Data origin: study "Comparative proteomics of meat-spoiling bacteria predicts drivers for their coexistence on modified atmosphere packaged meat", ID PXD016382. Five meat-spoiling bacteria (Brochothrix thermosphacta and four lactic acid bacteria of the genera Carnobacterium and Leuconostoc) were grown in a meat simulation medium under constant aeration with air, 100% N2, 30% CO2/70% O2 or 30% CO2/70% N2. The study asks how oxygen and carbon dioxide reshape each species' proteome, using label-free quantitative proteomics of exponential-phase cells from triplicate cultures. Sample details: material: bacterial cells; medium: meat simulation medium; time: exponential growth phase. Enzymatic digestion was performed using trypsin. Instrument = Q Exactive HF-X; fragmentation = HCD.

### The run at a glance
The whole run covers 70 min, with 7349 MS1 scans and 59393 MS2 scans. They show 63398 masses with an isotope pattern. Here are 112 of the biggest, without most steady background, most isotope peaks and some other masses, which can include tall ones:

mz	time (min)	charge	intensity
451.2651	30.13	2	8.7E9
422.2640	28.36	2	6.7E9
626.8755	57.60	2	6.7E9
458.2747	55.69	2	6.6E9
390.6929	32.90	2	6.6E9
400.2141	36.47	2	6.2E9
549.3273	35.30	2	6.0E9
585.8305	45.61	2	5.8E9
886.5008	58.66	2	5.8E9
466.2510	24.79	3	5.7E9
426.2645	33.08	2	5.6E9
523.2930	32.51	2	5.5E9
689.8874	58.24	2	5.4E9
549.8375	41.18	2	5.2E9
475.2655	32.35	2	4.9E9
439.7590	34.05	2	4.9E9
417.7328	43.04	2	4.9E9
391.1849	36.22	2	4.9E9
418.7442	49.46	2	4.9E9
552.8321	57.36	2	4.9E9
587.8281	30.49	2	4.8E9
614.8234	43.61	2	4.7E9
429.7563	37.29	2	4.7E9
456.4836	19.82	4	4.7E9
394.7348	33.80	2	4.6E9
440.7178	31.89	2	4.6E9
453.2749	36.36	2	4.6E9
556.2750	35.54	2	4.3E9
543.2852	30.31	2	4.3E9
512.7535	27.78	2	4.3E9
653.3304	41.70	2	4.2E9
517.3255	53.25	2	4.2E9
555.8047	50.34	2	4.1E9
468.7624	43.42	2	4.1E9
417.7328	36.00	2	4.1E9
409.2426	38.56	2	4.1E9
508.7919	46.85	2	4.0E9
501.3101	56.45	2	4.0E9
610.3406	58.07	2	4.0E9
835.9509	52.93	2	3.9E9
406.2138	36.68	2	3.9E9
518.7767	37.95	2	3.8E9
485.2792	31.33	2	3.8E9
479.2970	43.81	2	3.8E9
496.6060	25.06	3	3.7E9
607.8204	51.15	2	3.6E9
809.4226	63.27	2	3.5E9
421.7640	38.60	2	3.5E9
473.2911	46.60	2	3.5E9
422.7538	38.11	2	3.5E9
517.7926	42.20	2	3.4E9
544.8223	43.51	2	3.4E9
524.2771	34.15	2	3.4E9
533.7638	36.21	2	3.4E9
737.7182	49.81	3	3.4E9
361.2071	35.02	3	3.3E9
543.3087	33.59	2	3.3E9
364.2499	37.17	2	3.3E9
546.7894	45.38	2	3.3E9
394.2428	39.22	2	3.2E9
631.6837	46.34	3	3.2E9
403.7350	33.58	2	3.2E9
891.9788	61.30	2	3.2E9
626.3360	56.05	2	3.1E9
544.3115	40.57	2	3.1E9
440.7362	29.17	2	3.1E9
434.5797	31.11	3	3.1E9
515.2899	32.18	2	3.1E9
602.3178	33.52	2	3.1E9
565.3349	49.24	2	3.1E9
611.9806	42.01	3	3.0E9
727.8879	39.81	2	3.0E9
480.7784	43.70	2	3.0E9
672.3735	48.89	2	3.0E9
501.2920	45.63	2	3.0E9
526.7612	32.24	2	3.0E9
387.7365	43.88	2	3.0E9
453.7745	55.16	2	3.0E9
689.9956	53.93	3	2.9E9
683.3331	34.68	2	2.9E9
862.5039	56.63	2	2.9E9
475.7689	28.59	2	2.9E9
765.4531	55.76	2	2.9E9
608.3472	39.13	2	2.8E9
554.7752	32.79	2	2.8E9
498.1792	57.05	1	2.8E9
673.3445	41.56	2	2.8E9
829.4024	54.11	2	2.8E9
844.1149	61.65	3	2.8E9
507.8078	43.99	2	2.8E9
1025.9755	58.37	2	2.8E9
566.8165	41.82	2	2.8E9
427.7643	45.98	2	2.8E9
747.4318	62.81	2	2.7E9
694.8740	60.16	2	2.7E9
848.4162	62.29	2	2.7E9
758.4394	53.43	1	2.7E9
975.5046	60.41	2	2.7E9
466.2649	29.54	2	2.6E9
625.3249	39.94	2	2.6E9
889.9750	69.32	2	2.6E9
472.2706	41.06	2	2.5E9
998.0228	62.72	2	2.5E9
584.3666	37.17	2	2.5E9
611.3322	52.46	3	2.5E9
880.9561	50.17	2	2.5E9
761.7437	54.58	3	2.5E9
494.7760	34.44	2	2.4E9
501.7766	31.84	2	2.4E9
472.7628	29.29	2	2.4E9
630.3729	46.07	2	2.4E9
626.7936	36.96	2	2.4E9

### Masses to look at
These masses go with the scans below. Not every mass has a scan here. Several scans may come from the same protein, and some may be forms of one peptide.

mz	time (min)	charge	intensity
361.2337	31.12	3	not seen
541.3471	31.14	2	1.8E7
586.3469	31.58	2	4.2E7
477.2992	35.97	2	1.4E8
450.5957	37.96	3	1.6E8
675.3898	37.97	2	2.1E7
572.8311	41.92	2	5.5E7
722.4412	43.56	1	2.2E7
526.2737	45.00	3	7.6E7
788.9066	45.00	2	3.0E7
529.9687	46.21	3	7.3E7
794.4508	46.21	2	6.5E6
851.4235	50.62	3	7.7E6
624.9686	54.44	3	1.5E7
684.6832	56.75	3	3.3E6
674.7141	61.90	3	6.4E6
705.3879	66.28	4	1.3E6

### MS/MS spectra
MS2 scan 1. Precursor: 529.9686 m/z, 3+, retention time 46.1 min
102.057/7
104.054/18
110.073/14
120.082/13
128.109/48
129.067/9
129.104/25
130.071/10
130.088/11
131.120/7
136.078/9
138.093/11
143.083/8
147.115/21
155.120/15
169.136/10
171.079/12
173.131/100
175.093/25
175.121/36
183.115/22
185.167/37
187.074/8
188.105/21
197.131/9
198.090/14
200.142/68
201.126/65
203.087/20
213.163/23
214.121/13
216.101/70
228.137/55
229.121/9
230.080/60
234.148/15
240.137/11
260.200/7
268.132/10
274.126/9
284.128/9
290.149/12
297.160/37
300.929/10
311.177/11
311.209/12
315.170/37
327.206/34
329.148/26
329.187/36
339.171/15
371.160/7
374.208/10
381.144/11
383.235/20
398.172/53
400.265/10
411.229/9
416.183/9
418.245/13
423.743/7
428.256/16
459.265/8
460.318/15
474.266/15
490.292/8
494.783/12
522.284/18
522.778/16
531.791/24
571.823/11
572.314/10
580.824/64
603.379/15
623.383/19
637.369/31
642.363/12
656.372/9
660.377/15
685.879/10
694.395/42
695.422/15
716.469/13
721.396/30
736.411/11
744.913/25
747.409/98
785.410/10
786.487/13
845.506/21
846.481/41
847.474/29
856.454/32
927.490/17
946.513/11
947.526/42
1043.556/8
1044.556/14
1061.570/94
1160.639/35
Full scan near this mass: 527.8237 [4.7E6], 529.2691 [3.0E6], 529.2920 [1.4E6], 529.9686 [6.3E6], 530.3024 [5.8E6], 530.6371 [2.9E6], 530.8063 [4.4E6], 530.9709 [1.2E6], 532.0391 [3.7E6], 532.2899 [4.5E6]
Top candidate: VTNLVNTVSELKDR (firm)
Peak annotations: 173.131 a2, 747.409 y6, 1061.570 y9, 201.126 b2, 580.824 y10++, 694.395 y12++, 947.526 y8, 846.481 y7, 297.160 b3-H2O, 315.170 b3, 329.187 int. TNL, 175.121 y1, 1160.639 y10, 327.206 int. NLV, 637.369 y11++, 744.913 y13++, 183.115 b2-H2O, 522.284 y9-H2O++, 522.778 y9-NH3++, 428.256 b4, 660.377 y5, 474.266 y8++, 418.245 y3, 642.363 y5-H2O, 290.149 y2, 571.823 y10-H2O++, 311.177 int. TNL-H2O, 572.314 y10-NH3++, 685.879 y12-NH3++, 374.208 y6++, 411.229 b4-NH3, 1043.556 y9-H2O, 102.057 E immonium, 423.743 y7++
Probable co-eluting peptide: NTELLETLK/2 at m/z 530.81, with 147.115 y1, 216.101 b2, 260.200 y2, 490.292 y4, 603.379 y5, 716.469 y6, 845.506 y7

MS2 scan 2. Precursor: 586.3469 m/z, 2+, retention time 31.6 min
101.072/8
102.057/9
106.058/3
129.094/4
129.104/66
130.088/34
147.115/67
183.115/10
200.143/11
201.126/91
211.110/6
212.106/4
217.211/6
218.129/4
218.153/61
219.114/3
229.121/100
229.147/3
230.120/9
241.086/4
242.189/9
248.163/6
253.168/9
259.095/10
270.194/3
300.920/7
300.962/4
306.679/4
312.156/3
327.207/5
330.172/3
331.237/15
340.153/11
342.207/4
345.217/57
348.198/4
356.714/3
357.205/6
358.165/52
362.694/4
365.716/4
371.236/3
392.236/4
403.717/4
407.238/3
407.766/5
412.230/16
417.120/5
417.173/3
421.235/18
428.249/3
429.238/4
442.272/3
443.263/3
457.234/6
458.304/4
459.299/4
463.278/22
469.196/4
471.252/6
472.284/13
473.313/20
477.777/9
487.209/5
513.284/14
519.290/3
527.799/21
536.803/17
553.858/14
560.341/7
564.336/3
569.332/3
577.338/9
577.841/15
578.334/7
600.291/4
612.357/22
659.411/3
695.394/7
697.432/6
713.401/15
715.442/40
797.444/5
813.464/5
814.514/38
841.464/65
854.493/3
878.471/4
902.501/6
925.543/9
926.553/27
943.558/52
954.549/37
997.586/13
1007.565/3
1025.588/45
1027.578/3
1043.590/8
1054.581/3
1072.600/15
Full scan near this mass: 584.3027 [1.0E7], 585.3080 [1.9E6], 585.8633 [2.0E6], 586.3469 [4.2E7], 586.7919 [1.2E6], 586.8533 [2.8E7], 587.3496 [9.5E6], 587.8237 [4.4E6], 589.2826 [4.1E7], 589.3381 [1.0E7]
Top candidate: IRNEVTQLAK (good)
Peak annotations: 201.126 y2-NH3, 147.115 y1, 129.104 y1-H2O, 841.464 b7, 218.153 y2, 1025.588 b9, 954.549 b8, 130.088 y1-NH3, 926.553 a8, 612.357 b5, 421.235 b7++, 412.230 b7-H2O++, 713.401 b6, 577.841 parent-NH3++, 331.237 y3, 513.284 b4, 997.586 a9, 200.143 y2-H2O, 577.338 parent-H2O++, 102.057 E immonium, 477.777 b8++, 253.168 b2-NH3, 101.072 Q immonium, 695.394 b6-H2O, 560.341 y5, 902.501 y8, 357.205 b6++, 813.464 a7, 348.198 b6-H2O++, 306.679 b5++, 459.299 y4, 270.194 b2, 659.411 y6, 312.156 int. EVT-H2O, 442.272 y4-NH3, 330.172 int. EVT, 1007.565 b9-H2O
Probable co-eluting peptide: VEEVELKPTK/2 at m/z 586.34, with 229.121 b2, 248.163 y2, 345.217 y3, 358.165 b3, 457.234 b4, 473.313 y4, 715.442 y6, 814.514 y7, 943.558 y8, 1072.600 y9

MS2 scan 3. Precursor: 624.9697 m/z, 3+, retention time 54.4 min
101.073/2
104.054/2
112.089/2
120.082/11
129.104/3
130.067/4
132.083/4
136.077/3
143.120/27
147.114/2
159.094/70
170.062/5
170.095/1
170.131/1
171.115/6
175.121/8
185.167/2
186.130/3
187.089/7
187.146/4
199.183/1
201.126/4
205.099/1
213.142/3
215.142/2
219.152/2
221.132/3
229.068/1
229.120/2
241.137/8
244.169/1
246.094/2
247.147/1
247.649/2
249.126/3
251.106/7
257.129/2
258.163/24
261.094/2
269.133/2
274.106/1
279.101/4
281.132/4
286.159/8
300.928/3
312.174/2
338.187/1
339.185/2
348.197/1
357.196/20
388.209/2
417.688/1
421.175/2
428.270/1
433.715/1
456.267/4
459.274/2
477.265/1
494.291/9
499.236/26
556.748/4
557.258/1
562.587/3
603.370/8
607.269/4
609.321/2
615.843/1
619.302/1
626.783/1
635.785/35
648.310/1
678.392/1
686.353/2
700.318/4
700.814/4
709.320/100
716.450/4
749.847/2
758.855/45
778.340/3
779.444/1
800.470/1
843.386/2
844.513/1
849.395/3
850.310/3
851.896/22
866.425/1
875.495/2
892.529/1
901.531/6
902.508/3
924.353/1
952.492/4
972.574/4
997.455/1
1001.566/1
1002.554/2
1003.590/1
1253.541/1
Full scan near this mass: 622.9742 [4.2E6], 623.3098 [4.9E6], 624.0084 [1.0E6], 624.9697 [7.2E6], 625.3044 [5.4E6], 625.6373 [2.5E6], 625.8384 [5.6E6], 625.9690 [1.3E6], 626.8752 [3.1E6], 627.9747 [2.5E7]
Top candidate: GIWVFGTDMAGEDYRR (firm)
Peak annotations: 709.320 y12++, 159.094 W immonium, 758.855 y13++, 635.785 y11++, 143.120 a2, 499.236 y8++, 258.163 int. WV-CO, 851.896 y14++, 357.196 b3, 120.082 F immonium, 494.291 y3, 175.121 y1, 286.159 int. WV, 171.115 b2, 700.814 y12-NH3++, 700.318 y12-H2O++, 456.267 b4, 607.269 y10++, 556.748 y9++, 136.077 Y immonium, 849.395 y7-NH3, 219.152 int. VF-CO, 843.386 y14-NH3++, 609.321 y4, 749.847 y13-H2O++, 421.175 int. FGTD, 104.054 M immonium, 339.185 b3-H2O, 247.649 y3++, 112.089 R-NH3 immonium, 428.270 a4, 1253.541 y11-NH3, 477.265 y3-NH3, 247.147 int. VF, 997.455 y8, 274.106 int. GTD, 205.099 int. FG, 626.783 y11-H2O++, 619.302 parent-NH3+++, 866.425 y7, 433.715 y7++
Probable co-eluting peptide: DYAGQLPIFAR/2 at m/z 625.84, with 279.101 b2, 603.370 y5, 648.310 b6, 716.450 y6, 844.513 y7, 901.531 y8, 972.574 y9

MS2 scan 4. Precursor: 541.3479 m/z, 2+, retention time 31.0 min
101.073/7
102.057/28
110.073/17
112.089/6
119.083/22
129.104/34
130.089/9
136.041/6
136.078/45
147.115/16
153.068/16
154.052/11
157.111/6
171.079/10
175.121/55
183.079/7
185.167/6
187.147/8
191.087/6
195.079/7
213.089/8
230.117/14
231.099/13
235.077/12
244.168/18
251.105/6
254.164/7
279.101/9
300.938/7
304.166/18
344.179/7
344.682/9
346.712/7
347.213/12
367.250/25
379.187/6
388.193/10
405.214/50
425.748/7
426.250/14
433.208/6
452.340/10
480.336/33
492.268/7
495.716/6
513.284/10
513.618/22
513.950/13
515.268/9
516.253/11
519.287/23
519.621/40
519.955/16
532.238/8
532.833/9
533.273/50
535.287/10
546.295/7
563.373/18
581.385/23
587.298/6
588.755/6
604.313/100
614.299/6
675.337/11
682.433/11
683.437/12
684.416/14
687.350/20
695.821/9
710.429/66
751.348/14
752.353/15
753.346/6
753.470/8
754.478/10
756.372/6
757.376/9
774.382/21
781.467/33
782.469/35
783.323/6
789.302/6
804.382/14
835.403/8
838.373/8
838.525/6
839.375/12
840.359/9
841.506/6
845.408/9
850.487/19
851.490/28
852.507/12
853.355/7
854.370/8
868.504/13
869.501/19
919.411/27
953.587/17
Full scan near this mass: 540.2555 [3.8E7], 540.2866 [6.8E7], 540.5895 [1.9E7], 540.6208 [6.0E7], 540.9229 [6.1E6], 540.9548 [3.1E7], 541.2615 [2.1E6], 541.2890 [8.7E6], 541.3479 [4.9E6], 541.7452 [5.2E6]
Top candidate: KGLVIQQAPK (good)
Peak annotations: 129.104 y1-H2O, 244.168 y2, 953.587 y9, 147.115 y1, 684.416 y6, 130.089 y1-NH3, 532.833 parent-NH3++, 101.073 Q immonium, 838.525 b8
Probable co-eluting peptide: RPIITEASM[Oxidation]AQTER/3 at m/z 540.29, with 175.121 y1, 254.164 b2, 304.166 y2, 367.250 b3, 405.214 y3, 480.336 b4, 533.273 y4, 581.385 b5, 604.313 y5, 710.429 b6, 751.348 y6, 781.467 b7, 868.504 b8

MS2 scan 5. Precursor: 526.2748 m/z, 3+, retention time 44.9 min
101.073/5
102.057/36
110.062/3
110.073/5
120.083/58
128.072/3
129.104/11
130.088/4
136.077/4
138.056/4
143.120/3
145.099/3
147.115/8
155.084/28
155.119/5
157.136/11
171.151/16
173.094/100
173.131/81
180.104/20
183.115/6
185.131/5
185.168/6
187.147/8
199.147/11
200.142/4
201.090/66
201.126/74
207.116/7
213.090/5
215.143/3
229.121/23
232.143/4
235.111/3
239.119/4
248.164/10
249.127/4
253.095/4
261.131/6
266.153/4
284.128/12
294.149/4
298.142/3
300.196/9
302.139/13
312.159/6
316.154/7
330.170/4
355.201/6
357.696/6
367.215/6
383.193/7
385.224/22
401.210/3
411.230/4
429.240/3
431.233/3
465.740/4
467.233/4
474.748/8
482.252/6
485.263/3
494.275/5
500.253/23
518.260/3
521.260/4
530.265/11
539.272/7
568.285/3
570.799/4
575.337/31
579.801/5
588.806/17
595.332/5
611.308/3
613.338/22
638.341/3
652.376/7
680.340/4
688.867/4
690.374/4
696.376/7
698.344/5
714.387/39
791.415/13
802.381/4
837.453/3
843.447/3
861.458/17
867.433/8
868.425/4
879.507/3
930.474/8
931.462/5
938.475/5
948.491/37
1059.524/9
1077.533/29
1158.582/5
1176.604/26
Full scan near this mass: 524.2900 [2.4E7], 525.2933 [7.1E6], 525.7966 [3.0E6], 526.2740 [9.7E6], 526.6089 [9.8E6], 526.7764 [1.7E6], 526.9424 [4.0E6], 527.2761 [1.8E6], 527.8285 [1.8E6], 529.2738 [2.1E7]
Top candidate: AETVVESFTLDHTK (firm)
Peak annotations: 173.094 a2, 173.131 int. TV-CO, 201.126 int. TV, 201.090 b2, 120.083 F immonium, 714.387 y6, 948.491 y8, 102.057 E immonium, 1077.533 y9, 1176.604 y10, 500.253 y4, 229.121 int. VE, 613.338 y5, 385.224 y3, 861.458 y7, 588.806 y10++, 171.151 int. VV-CO, 302.139 b3, 284.128 b3-H2O, 530.265 y9-H2O++, 199.147 int. VV, 129.104 y1-H2O, 248.164 y2, 300.196 int. TVV, 1059.524 y9-H2O, 187.147 int. TL-CO, 930.474 y8-H2O, 147.115 y1, 474.748 y8++, 383.193 b4-H2O, 207.116 int. SF-CO, 539.272 y9++, 316.154 int. VES, 696.376 y6-H2O, 367.215 y3-H2O, 183.115 int. TV-H2O, 357.696 y6++, 312.159 int. ETV-H2O, 110.073 H immonium, 931.462 y8-NH3, 595.332 y5-H2O, 579.801 y10-H2O++, 698.344 b7-H2O, 249.127 int. FT, 130.088 y1-NH3, 239.119 int. HT, 467.233 int. TLDH, 465.740 y8-H2O++, 253.095 int. DH, 330.170 int. ETV, 688.867 y12++, 298.142 int. VES-H2O, 611.308 b6-H2O, 429.240 int. ETVV, 431.233 y7++, 638.341 y11++, 235.111 int. SF, 843.447 y7-H2O, 401.210 b4, 215.143 int. TL

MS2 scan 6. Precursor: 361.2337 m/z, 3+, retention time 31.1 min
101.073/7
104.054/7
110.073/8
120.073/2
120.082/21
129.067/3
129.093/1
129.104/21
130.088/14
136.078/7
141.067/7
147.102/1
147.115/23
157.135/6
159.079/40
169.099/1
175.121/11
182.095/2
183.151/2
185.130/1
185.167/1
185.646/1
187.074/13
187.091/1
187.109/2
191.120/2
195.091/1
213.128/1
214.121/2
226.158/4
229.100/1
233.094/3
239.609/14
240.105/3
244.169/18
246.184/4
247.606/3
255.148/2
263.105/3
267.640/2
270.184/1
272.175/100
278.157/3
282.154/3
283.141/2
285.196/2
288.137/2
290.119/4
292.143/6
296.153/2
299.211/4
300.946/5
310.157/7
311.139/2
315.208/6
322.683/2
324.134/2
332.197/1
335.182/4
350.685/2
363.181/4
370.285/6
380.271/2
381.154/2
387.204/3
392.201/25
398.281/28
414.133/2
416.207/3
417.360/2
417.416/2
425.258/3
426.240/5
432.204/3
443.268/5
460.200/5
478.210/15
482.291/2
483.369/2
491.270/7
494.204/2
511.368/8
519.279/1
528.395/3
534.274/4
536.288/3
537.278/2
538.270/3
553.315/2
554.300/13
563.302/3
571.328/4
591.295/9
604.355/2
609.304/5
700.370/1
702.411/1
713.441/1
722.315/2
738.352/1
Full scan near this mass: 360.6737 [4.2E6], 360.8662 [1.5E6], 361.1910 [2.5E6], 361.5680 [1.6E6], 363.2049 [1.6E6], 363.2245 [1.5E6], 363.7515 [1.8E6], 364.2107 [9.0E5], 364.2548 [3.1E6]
Top candidate: KGLVIQQAPK (firm)
Peak annotations: 398.281 b4, 147.115 y1, 129.104 y1-H2O, 244.169 y2, 130.088 y1-NH3, 554.300 y5-NH3, 511.368 b5, 101.073 Q immonium, 370.285 a4, 315.208 y3, 443.268 y4, 426.240 y4-NH3, 226.158 y2-H2O, 299.211 b3, 571.328 y5, 425.258 y4-H2O, 380.271 b4-H2O, 483.369 a5, 169.099 b2-NH3, 270.184 int. GLV

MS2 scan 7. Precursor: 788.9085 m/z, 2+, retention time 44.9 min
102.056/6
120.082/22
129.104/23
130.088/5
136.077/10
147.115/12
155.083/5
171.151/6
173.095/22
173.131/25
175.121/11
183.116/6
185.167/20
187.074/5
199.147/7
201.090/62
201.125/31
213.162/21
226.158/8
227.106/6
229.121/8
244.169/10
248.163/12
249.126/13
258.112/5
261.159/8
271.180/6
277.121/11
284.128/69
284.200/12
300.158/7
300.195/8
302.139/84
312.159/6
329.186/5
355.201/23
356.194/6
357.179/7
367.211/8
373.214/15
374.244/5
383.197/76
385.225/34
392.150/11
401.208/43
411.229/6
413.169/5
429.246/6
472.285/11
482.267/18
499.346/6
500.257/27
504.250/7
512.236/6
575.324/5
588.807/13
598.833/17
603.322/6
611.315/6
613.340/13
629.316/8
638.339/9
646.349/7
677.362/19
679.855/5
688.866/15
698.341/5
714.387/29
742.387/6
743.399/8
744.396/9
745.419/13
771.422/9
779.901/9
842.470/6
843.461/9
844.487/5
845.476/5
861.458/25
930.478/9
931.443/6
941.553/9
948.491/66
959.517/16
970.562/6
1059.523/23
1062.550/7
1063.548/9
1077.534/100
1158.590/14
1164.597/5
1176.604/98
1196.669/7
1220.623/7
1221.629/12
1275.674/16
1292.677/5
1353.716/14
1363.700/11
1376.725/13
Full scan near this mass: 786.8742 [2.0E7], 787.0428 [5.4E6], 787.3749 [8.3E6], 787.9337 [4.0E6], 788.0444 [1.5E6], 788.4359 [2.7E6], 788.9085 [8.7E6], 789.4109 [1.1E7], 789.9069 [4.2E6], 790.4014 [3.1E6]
The same neutral mass as scan 5, in a different charge state and at about the same time. Recurring here: scan 5's y6, y7, y8, y9, y10, y10++, y11++ and y12++.
Top candidate: AETVVESFTLDHTK (firm)
Peak annotations: 1077.534 y9, 1176.604 y10, 302.139 b3, 383.197 b4-H2O, 284.128 b3-H2O, 948.491 y8, 201.090 b2, 401.208 b4, 385.225 y3, 201.125 int. TV, 714.387 y6, 500.257 y4, 173.131 int. TV-CO, 861.458 y7, 129.104 y1-H2O, 1059.523 y9-H2O, 173.095 a2, 120.082 F immonium, 482.267 b5-H2O, 1275.674 y11, 373.214 a4, 688.866 y12++, 1158.590 y10-H2O, 588.807 y10++, 1376.725 y12, 249.126 int. FT, 613.340 y5, 248.163 y2, 147.115 y1, 638.339 y11++, 779.901 parent-H2O++, 930.478 y8-H2O, 629.316 b6, 367.211 y3-H2O, 229.121 int. VE, 300.195 int. TVV, 199.147 int. VV, 183.116 int. TV-H2O, 611.315 b6-H2O, 102.056 E immonium, 171.151 int. VV-CO, 679.855 y12-H2O++, 130.088 y1-NH3, 698.341 b7-H2O

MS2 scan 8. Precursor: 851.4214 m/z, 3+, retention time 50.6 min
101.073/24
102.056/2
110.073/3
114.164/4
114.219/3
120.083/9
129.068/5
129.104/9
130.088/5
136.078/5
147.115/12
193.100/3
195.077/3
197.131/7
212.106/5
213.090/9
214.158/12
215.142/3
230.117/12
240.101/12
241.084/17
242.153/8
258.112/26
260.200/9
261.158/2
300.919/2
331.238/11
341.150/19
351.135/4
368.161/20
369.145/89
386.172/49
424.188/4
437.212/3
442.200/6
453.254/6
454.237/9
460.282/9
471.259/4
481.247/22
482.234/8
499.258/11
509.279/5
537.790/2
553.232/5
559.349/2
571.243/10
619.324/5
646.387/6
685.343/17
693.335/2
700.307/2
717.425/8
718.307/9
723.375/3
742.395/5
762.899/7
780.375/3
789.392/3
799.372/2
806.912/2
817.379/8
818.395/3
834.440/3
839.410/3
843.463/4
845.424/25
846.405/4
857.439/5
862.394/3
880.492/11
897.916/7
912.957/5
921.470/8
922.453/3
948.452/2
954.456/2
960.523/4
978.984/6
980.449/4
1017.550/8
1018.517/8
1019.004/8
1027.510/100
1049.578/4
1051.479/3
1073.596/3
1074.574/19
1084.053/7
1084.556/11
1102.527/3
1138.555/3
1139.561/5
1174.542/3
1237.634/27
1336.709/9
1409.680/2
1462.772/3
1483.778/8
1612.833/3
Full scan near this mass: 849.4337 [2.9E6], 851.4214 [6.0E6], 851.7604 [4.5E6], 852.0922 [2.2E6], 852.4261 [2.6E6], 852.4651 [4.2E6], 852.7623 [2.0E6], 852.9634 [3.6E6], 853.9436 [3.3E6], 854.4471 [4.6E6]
Top candidate: QEQIPDQTEFVYGHYASVEALK (good)
Peak annotations: 1027.510 y18++, 369.145 b3-NH3, 386.172 b3, 1237.634 y11, 258.112 b2, 845.424 parent-H2O+++, 101.073 a1, 481.247 b4-H2O, 368.161 b3-H2O, 1074.574 y10, 341.150 int. PDQ, 241.084 b2-NH3, 147.115 y1, 230.117 a2, 214.158 int. QI-CO, 240.101 b2-H2O, 499.258 b4, 880.492 y8, 1084.556 y19++ 13C, 331.238 y3, 571.243 int. PDQTE, 129.104 y1-H2O, 454.237 int. QIPD, 213.090 int. PD, 1336.709 y12, 460.282 y4, 260.200 y2, 120.083 F immonium, 717.425 y7, 1017.550 y9, 242.153 int. QI, 1019.004 y18-NH3++, 482.234 b4-NH3, 921.470 y16++, 1483.778 y13, 1084.053 y19++, 978.984 y17++, 646.387 y6, 442.200 int. PDQT, 619.324 y11++, 130.088 y1-NH3, 857.439 y15++, 1139.561 y20-NH3++, 912.957 y16-NH3++, 742.395 y13++, 509.279 y9++, 136.078 Y immonium, 471.259 a4, 1612.833 y14, 1051.479 b9-H2O, 110.073 H immonium, 559.349 y5, 693.335 b6-H2O, 806.912 y14++, 102.056 E immonium, 537.790 y10++

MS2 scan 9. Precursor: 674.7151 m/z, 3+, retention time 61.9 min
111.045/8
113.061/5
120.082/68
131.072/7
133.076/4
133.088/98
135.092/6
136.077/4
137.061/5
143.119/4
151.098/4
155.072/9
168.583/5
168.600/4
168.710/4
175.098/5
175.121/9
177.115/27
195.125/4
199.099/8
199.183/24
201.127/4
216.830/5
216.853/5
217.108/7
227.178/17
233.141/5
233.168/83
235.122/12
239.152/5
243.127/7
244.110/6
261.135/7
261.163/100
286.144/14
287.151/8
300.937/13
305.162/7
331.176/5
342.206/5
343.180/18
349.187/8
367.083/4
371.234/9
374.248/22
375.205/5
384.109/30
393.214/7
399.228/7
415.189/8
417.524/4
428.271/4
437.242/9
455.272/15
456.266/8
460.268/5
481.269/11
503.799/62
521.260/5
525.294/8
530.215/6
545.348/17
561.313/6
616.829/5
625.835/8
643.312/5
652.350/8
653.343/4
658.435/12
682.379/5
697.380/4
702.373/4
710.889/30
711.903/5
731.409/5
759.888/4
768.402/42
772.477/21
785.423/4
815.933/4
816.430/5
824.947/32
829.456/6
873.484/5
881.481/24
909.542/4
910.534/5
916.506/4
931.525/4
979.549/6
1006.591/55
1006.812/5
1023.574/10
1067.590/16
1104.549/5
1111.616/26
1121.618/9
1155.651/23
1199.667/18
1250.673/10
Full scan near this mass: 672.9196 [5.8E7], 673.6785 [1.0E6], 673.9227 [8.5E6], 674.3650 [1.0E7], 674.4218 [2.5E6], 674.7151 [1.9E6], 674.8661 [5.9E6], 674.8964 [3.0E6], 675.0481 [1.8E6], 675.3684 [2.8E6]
Top candidate: FLILDGIEDPHNLGSILR (firm)
Peak annotations: 261.163 b2, 233.168 a2, 120.082 F immonium, 503.799 y9++, 1006.591 y9, 768.402 y14++, 824.947 y15++, 710.889 y13++, 199.183 int. LI-CO, 881.481 y16++, 374.248 b3, 772.477 y7, 227.178 int. LI, 545.348 y5, 455.272 y8++, 286.144 int. LDG, 658.435 y6, 235.122 int. PH, 1250.673 y11, 175.121 y1, 371.234 int. LGSI, 1121.618 y10, 625.835 b11++, 415.189 int. DGIE, 399.228 int. ILDG, 561.313 y10++, 682.379 y12++, 342.206 int. ILD, 616.829 b11-H2O++, 816.430 y15-NH3++, 759.888 y14-NH3++, 909.542 y8, 201.127 int. SI, 702.373 y13-NH3++, 815.933 y15-H2O++

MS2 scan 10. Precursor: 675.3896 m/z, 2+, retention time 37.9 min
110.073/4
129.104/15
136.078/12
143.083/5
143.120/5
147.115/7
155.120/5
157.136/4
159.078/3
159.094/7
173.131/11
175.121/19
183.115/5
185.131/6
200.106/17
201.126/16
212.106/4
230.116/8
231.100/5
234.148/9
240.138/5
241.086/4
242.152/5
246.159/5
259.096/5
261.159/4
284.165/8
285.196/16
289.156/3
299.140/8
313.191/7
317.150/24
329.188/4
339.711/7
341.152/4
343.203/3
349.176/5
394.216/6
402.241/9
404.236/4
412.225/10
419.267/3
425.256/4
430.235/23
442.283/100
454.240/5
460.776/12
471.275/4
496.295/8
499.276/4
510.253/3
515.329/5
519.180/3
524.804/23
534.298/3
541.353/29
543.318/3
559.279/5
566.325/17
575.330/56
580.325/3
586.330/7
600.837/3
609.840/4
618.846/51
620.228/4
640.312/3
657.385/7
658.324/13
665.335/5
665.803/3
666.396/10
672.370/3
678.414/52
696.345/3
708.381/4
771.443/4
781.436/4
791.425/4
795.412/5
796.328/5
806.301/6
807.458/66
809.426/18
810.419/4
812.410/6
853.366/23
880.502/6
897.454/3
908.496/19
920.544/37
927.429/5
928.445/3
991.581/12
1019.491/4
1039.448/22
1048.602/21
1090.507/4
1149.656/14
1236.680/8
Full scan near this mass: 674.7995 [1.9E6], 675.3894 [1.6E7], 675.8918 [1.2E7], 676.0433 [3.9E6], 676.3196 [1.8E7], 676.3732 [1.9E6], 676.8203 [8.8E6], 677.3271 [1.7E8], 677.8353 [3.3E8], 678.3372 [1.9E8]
Top candidate: ISTGAIEHVPVAR (firm)
Peak annotations: 442.283 y4, 807.458 y7, 575.330 y11++, 678.414 y6, 618.846 y12++, 920.544 y8, 541.353 y5, 317.150 int. STGA, 524.804 y10++, 430.235 b5, 1048.602 y10, 908.496 b9, 175.121 y1, 809.426 b8, 566.325 y11-H2O++, 201.126 b2, 1149.656 y11, 460.776 y8++, 991.581 y9, 173.131 a2, 412.225 b5-H2O, 402.241 a5, 496.295 y9++, 230.116 int. TGA, 1236.680 y12, 284.165 b3-H2O, 339.711 y6++, 185.131 int. AI, 880.502 a9, 183.115 b2-H2O, 246.159 y2, 515.329 a6, 242.152 int. GAI, 609.840 y12-H2O++, 212.106 int. TGA-H2O, 404.236 y7++, 425.256 y4-NH3, 781.436 a8, 157.136 int. AI-CO, 110.073 H immonium, 343.203 int. TGAI, 543.318 b6, 672.370 b7, 159.078 int. TG

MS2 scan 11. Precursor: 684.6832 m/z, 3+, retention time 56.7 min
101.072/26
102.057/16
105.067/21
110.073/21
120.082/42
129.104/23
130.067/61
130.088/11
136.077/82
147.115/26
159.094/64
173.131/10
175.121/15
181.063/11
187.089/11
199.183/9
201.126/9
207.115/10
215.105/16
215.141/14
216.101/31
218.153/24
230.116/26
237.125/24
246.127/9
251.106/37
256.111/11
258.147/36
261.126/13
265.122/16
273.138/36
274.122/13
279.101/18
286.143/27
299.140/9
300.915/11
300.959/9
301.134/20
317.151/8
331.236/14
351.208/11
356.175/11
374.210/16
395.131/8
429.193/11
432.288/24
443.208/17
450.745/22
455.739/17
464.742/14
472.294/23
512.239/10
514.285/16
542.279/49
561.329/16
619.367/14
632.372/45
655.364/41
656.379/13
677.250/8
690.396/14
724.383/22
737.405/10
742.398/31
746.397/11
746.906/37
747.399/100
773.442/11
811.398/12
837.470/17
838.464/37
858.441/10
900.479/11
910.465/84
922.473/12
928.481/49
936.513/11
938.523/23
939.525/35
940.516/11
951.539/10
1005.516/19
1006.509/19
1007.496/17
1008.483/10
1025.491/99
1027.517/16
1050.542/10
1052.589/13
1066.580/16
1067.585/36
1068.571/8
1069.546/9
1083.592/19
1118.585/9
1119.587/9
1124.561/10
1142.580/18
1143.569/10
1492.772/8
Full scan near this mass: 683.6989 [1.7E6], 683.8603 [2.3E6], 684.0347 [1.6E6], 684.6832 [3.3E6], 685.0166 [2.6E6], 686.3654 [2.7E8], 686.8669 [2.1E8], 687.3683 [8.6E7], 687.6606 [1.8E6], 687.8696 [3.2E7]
Top candidate: TGFHVISWVDYDAETLAK (firm)
Peak annotations: 747.399 y7, 1025.491 y9, 910.465 y8, 136.077 Y immonium, 159.094 W immonium, 928.481 b8, 542.279 b5, 632.372 y6, 120.082 F immonium, 655.364 b6, 251.106 int. DY-CO, 742.398 b7, 147.115 y1, 218.153 y2, 432.288 y4, 129.104 y1-H2O, 724.383 b7-H2O, 110.073 H immonium, 1142.580 b10, 279.101 int. DY, 455.739 b8-H2O++, 443.208 b4, 215.105 int. VD, 561.329 y5, 102.057 E immonium, 514.285 a5, 331.236 y3, 464.742 b8++, 215.141 int. TL, 274.122 int. SW, 130.088 y1-NH3, 256.111 int. SW-H2O, 900.479 a8, 1124.561 y10, 246.127 int. SW-CO, 201.126 y2-NH3
Probable co-eluting peptide: NWQTFAFPTVR/2 at m/z 683.86, with 175.121 y1, 301.134 b2, 429.193 b3, 472.294 y4, 619.367 y5, 837.470 y7, 938.523 y8, 1066.580 y9

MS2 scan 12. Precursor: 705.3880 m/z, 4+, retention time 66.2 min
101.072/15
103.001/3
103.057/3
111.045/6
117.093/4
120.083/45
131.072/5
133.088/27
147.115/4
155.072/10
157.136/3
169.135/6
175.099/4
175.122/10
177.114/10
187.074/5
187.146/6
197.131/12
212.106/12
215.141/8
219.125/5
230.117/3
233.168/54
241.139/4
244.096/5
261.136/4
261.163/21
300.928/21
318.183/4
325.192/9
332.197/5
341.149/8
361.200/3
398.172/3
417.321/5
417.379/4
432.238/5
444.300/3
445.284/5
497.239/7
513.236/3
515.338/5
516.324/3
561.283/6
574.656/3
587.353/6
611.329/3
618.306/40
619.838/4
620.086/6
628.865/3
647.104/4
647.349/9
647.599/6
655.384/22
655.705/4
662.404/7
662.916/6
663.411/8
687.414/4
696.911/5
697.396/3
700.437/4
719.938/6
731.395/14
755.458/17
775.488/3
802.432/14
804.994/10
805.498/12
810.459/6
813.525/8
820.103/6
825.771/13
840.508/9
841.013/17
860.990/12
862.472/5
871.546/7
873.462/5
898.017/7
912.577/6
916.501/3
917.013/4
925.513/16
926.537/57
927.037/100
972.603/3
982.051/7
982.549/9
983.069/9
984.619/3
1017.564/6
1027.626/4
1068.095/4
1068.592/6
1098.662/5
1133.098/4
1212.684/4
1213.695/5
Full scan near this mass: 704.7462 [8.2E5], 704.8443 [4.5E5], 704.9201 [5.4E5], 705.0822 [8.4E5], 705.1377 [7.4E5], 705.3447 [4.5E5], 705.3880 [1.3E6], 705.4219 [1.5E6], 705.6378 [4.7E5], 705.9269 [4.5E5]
Top candidate: LTQPNETAIETGGLHTLEHLFAGLVR selected as M+1 (good)
Peak annotations: 120.083 F immonium, 925.513 y17++, 101.072 Q immonium, 825.771 y23+++, 197.131 b2-H2O, 860.990 y16++, 175.122 y1, 325.192 b3-H2O, 982.549 y18++ 13C, 215.141 b2, 663.411 y6 13C, 662.404 y6, 982.051 y18++, 810.459 y15++, 1068.592 y20++ 13C, 187.146 a2, 1017.564 y19++, 515.338 y5, 696.911 y12++, 1068.095 y20++, 917.013 y17-NH3++, 444.300 y4, 916.501 y17-H2O++, 775.488 y7

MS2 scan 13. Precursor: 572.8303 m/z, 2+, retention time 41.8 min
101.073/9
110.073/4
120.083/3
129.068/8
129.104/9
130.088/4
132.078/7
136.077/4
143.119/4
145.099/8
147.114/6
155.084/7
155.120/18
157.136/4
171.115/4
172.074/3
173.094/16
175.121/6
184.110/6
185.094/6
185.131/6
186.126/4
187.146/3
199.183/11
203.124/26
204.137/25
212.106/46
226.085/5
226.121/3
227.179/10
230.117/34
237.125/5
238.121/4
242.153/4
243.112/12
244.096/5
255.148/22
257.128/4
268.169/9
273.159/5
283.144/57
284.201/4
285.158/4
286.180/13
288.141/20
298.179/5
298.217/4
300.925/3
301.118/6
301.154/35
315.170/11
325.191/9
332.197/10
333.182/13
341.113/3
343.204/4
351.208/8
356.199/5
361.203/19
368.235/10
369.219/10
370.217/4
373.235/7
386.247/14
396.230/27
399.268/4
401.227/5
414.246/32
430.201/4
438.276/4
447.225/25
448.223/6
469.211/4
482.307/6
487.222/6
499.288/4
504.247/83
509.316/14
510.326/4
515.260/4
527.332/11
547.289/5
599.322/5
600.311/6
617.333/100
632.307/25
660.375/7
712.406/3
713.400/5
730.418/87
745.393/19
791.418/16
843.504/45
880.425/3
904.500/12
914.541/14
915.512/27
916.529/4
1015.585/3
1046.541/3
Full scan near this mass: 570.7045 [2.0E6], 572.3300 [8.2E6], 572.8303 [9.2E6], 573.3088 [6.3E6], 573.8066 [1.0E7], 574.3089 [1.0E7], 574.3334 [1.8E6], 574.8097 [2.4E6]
Top candidate: GATALIIGNEGK selected as M+1 (firm)
Peak annotations: 617.333 y6, 730.418 y7, 504.247 y5, 283.144 b4-H2O, 212.106 b3-H2O, 843.504 y8, 301.154 b4, 230.117 b3, 396.230 b5-H2O, 447.225 y4, 204.137 y2, 173.094 int. AT, 914.541 y9, 509.316 b6-H2O, 333.182 y3, 286.180 int. TAL, 199.183 int. LI-CO, 315.170 y3-H2O, 227.179 int. LI, 101.073 a2, 129.104 y1-H2O, 268.169 int. TAL-H2O, 145.099 int. AT-CO, 129.068 b2, 155.084 int. AT-H2O, 147.114 y1, 487.222 y5-NH3, 600.311 y6-NH3, 301.118 int. GNE, 185.131 int. AL, 226.085 int. NE-H2O, 244.096 int. NE, 599.322 y6-H2O, 273.159 a4, 171.115 int. IG, 284.201 int. IIG, 285.158 int. IGN, 186.126 y2-H2O, 430.201 y4-NH3, 298.217 int. ALI, 130.088 y1-NH3, 157.136 int. AL-CO, 143.119 int. IG-CO, 399.268 int. TALI, 1015.585 y10, 712.406 y7-H2O, 172.074 int. GN

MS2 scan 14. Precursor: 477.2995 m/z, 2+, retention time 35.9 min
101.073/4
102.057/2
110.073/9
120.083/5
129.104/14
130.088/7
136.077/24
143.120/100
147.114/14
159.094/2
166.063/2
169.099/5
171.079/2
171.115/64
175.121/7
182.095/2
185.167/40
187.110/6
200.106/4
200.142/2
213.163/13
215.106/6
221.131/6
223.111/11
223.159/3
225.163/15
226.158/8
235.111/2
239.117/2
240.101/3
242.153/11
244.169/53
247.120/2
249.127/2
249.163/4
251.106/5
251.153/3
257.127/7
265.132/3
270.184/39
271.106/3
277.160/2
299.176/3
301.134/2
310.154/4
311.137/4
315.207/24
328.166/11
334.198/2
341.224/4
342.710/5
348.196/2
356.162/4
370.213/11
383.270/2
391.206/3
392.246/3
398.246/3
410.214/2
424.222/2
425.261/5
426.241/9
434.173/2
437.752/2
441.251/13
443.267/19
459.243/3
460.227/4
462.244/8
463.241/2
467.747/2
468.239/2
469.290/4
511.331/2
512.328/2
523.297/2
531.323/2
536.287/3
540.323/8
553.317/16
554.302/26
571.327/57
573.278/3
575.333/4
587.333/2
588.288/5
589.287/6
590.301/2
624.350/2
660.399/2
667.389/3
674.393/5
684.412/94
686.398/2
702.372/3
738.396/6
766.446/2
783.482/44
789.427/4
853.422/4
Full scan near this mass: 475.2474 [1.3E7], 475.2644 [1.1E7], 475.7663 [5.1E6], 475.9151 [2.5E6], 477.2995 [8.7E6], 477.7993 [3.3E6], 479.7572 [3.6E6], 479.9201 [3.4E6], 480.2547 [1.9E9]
Relative to scan 6, this peptide measures about 128.09 Da lighter. Shared peaks include scan 6's y1, y2, y3, y4 and y5. Moved by the same mass: that scan's b3 to 171.115 (b2 here), b4 to 270.184 (b3 here), b5 to 383.270 (b4 here).
Top candidate: GLVIQQAPK (firm)
Peak annotations: 143.120 a2, 684.412 y6, 171.115 b2, 571.327 y5, 244.169 y2, 783.482 y7, 185.167 int. LV-CO, 270.184 b3, 554.302 y5-NH3, 315.207 y3, 443.267 y4, 147.114 y1, 129.104 y1-H2O, 441.251 int. IQQA, 213.163 int. LV, 370.213 int. IQQ, 242.153 int. IQ, 328.166 int. QQA, 426.241 y4-NH3, 226.158 y2-H2O, 257.127 int. QQ, 130.088 y1-NH3, 342.710 y6++, 169.099 int. AP, 101.073 Q immonium, 341.224 int. VIQ, 200.106 int. QA, 667.389 y6-NH3, 392.246 y7++, 511.331 b5, 334.198 y6-NH3++, 383.270 b4

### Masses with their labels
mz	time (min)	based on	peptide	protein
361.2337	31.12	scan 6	KGLVIQQAPK	rlmB
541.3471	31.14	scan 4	KGLVIQQAPK	rlmB
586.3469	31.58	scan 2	IRNEVTQLAK	rlmB
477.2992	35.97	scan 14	GLVIQQAPK	rlmB
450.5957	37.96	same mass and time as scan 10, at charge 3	ISTGAIEHVPVAR	rlmB
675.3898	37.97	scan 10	ISTGAIEHVPVAR	rlmB
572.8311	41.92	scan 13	GATALIIGNEGK selected as M+1	rlmB
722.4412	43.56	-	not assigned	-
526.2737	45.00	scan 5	AETVVESFTLDHTK	luxS
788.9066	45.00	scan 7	AETVVESFTLDHTK	luxS
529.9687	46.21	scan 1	VTNLVNTVSELKDR	rlmB
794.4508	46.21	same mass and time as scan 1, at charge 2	VTNLVNTVSELKDR	rlmB
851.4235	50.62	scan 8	QEQIPDQTEFVYGHYASVEALK	rlmB
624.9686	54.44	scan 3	GIWVFGTDMAGEDYRR	rlmB
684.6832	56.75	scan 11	TGFHVISWVDYDAETLAK	luxS
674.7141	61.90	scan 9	FLILDGIEDPHNLGSILR	rlmB
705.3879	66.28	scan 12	LTQPNETAIETGGLHTLEHLFAGLVR selected as M+1	luxS

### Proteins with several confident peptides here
- Scans 1, 2, 3, 4, 6, 8, 9, 10, 13 and 14: 9 peptides of 23S rRNA (Guanosine(2251)-2'-O)-methyltransferase RlmB (rlmB, A0A9Q3SWG1). These scans cover residues 3-24, 42-51, 53-62, 105-122, 149-191 and 196-207 of its 252 residues.
- Scans 5, 7, 11 and 12: 3 peptides of S-ribosylhomocysteine lyase (luxS, A0AB35G1I3). These scans cover residues 2-15, 42-67 and 83-100 of its 158 residues.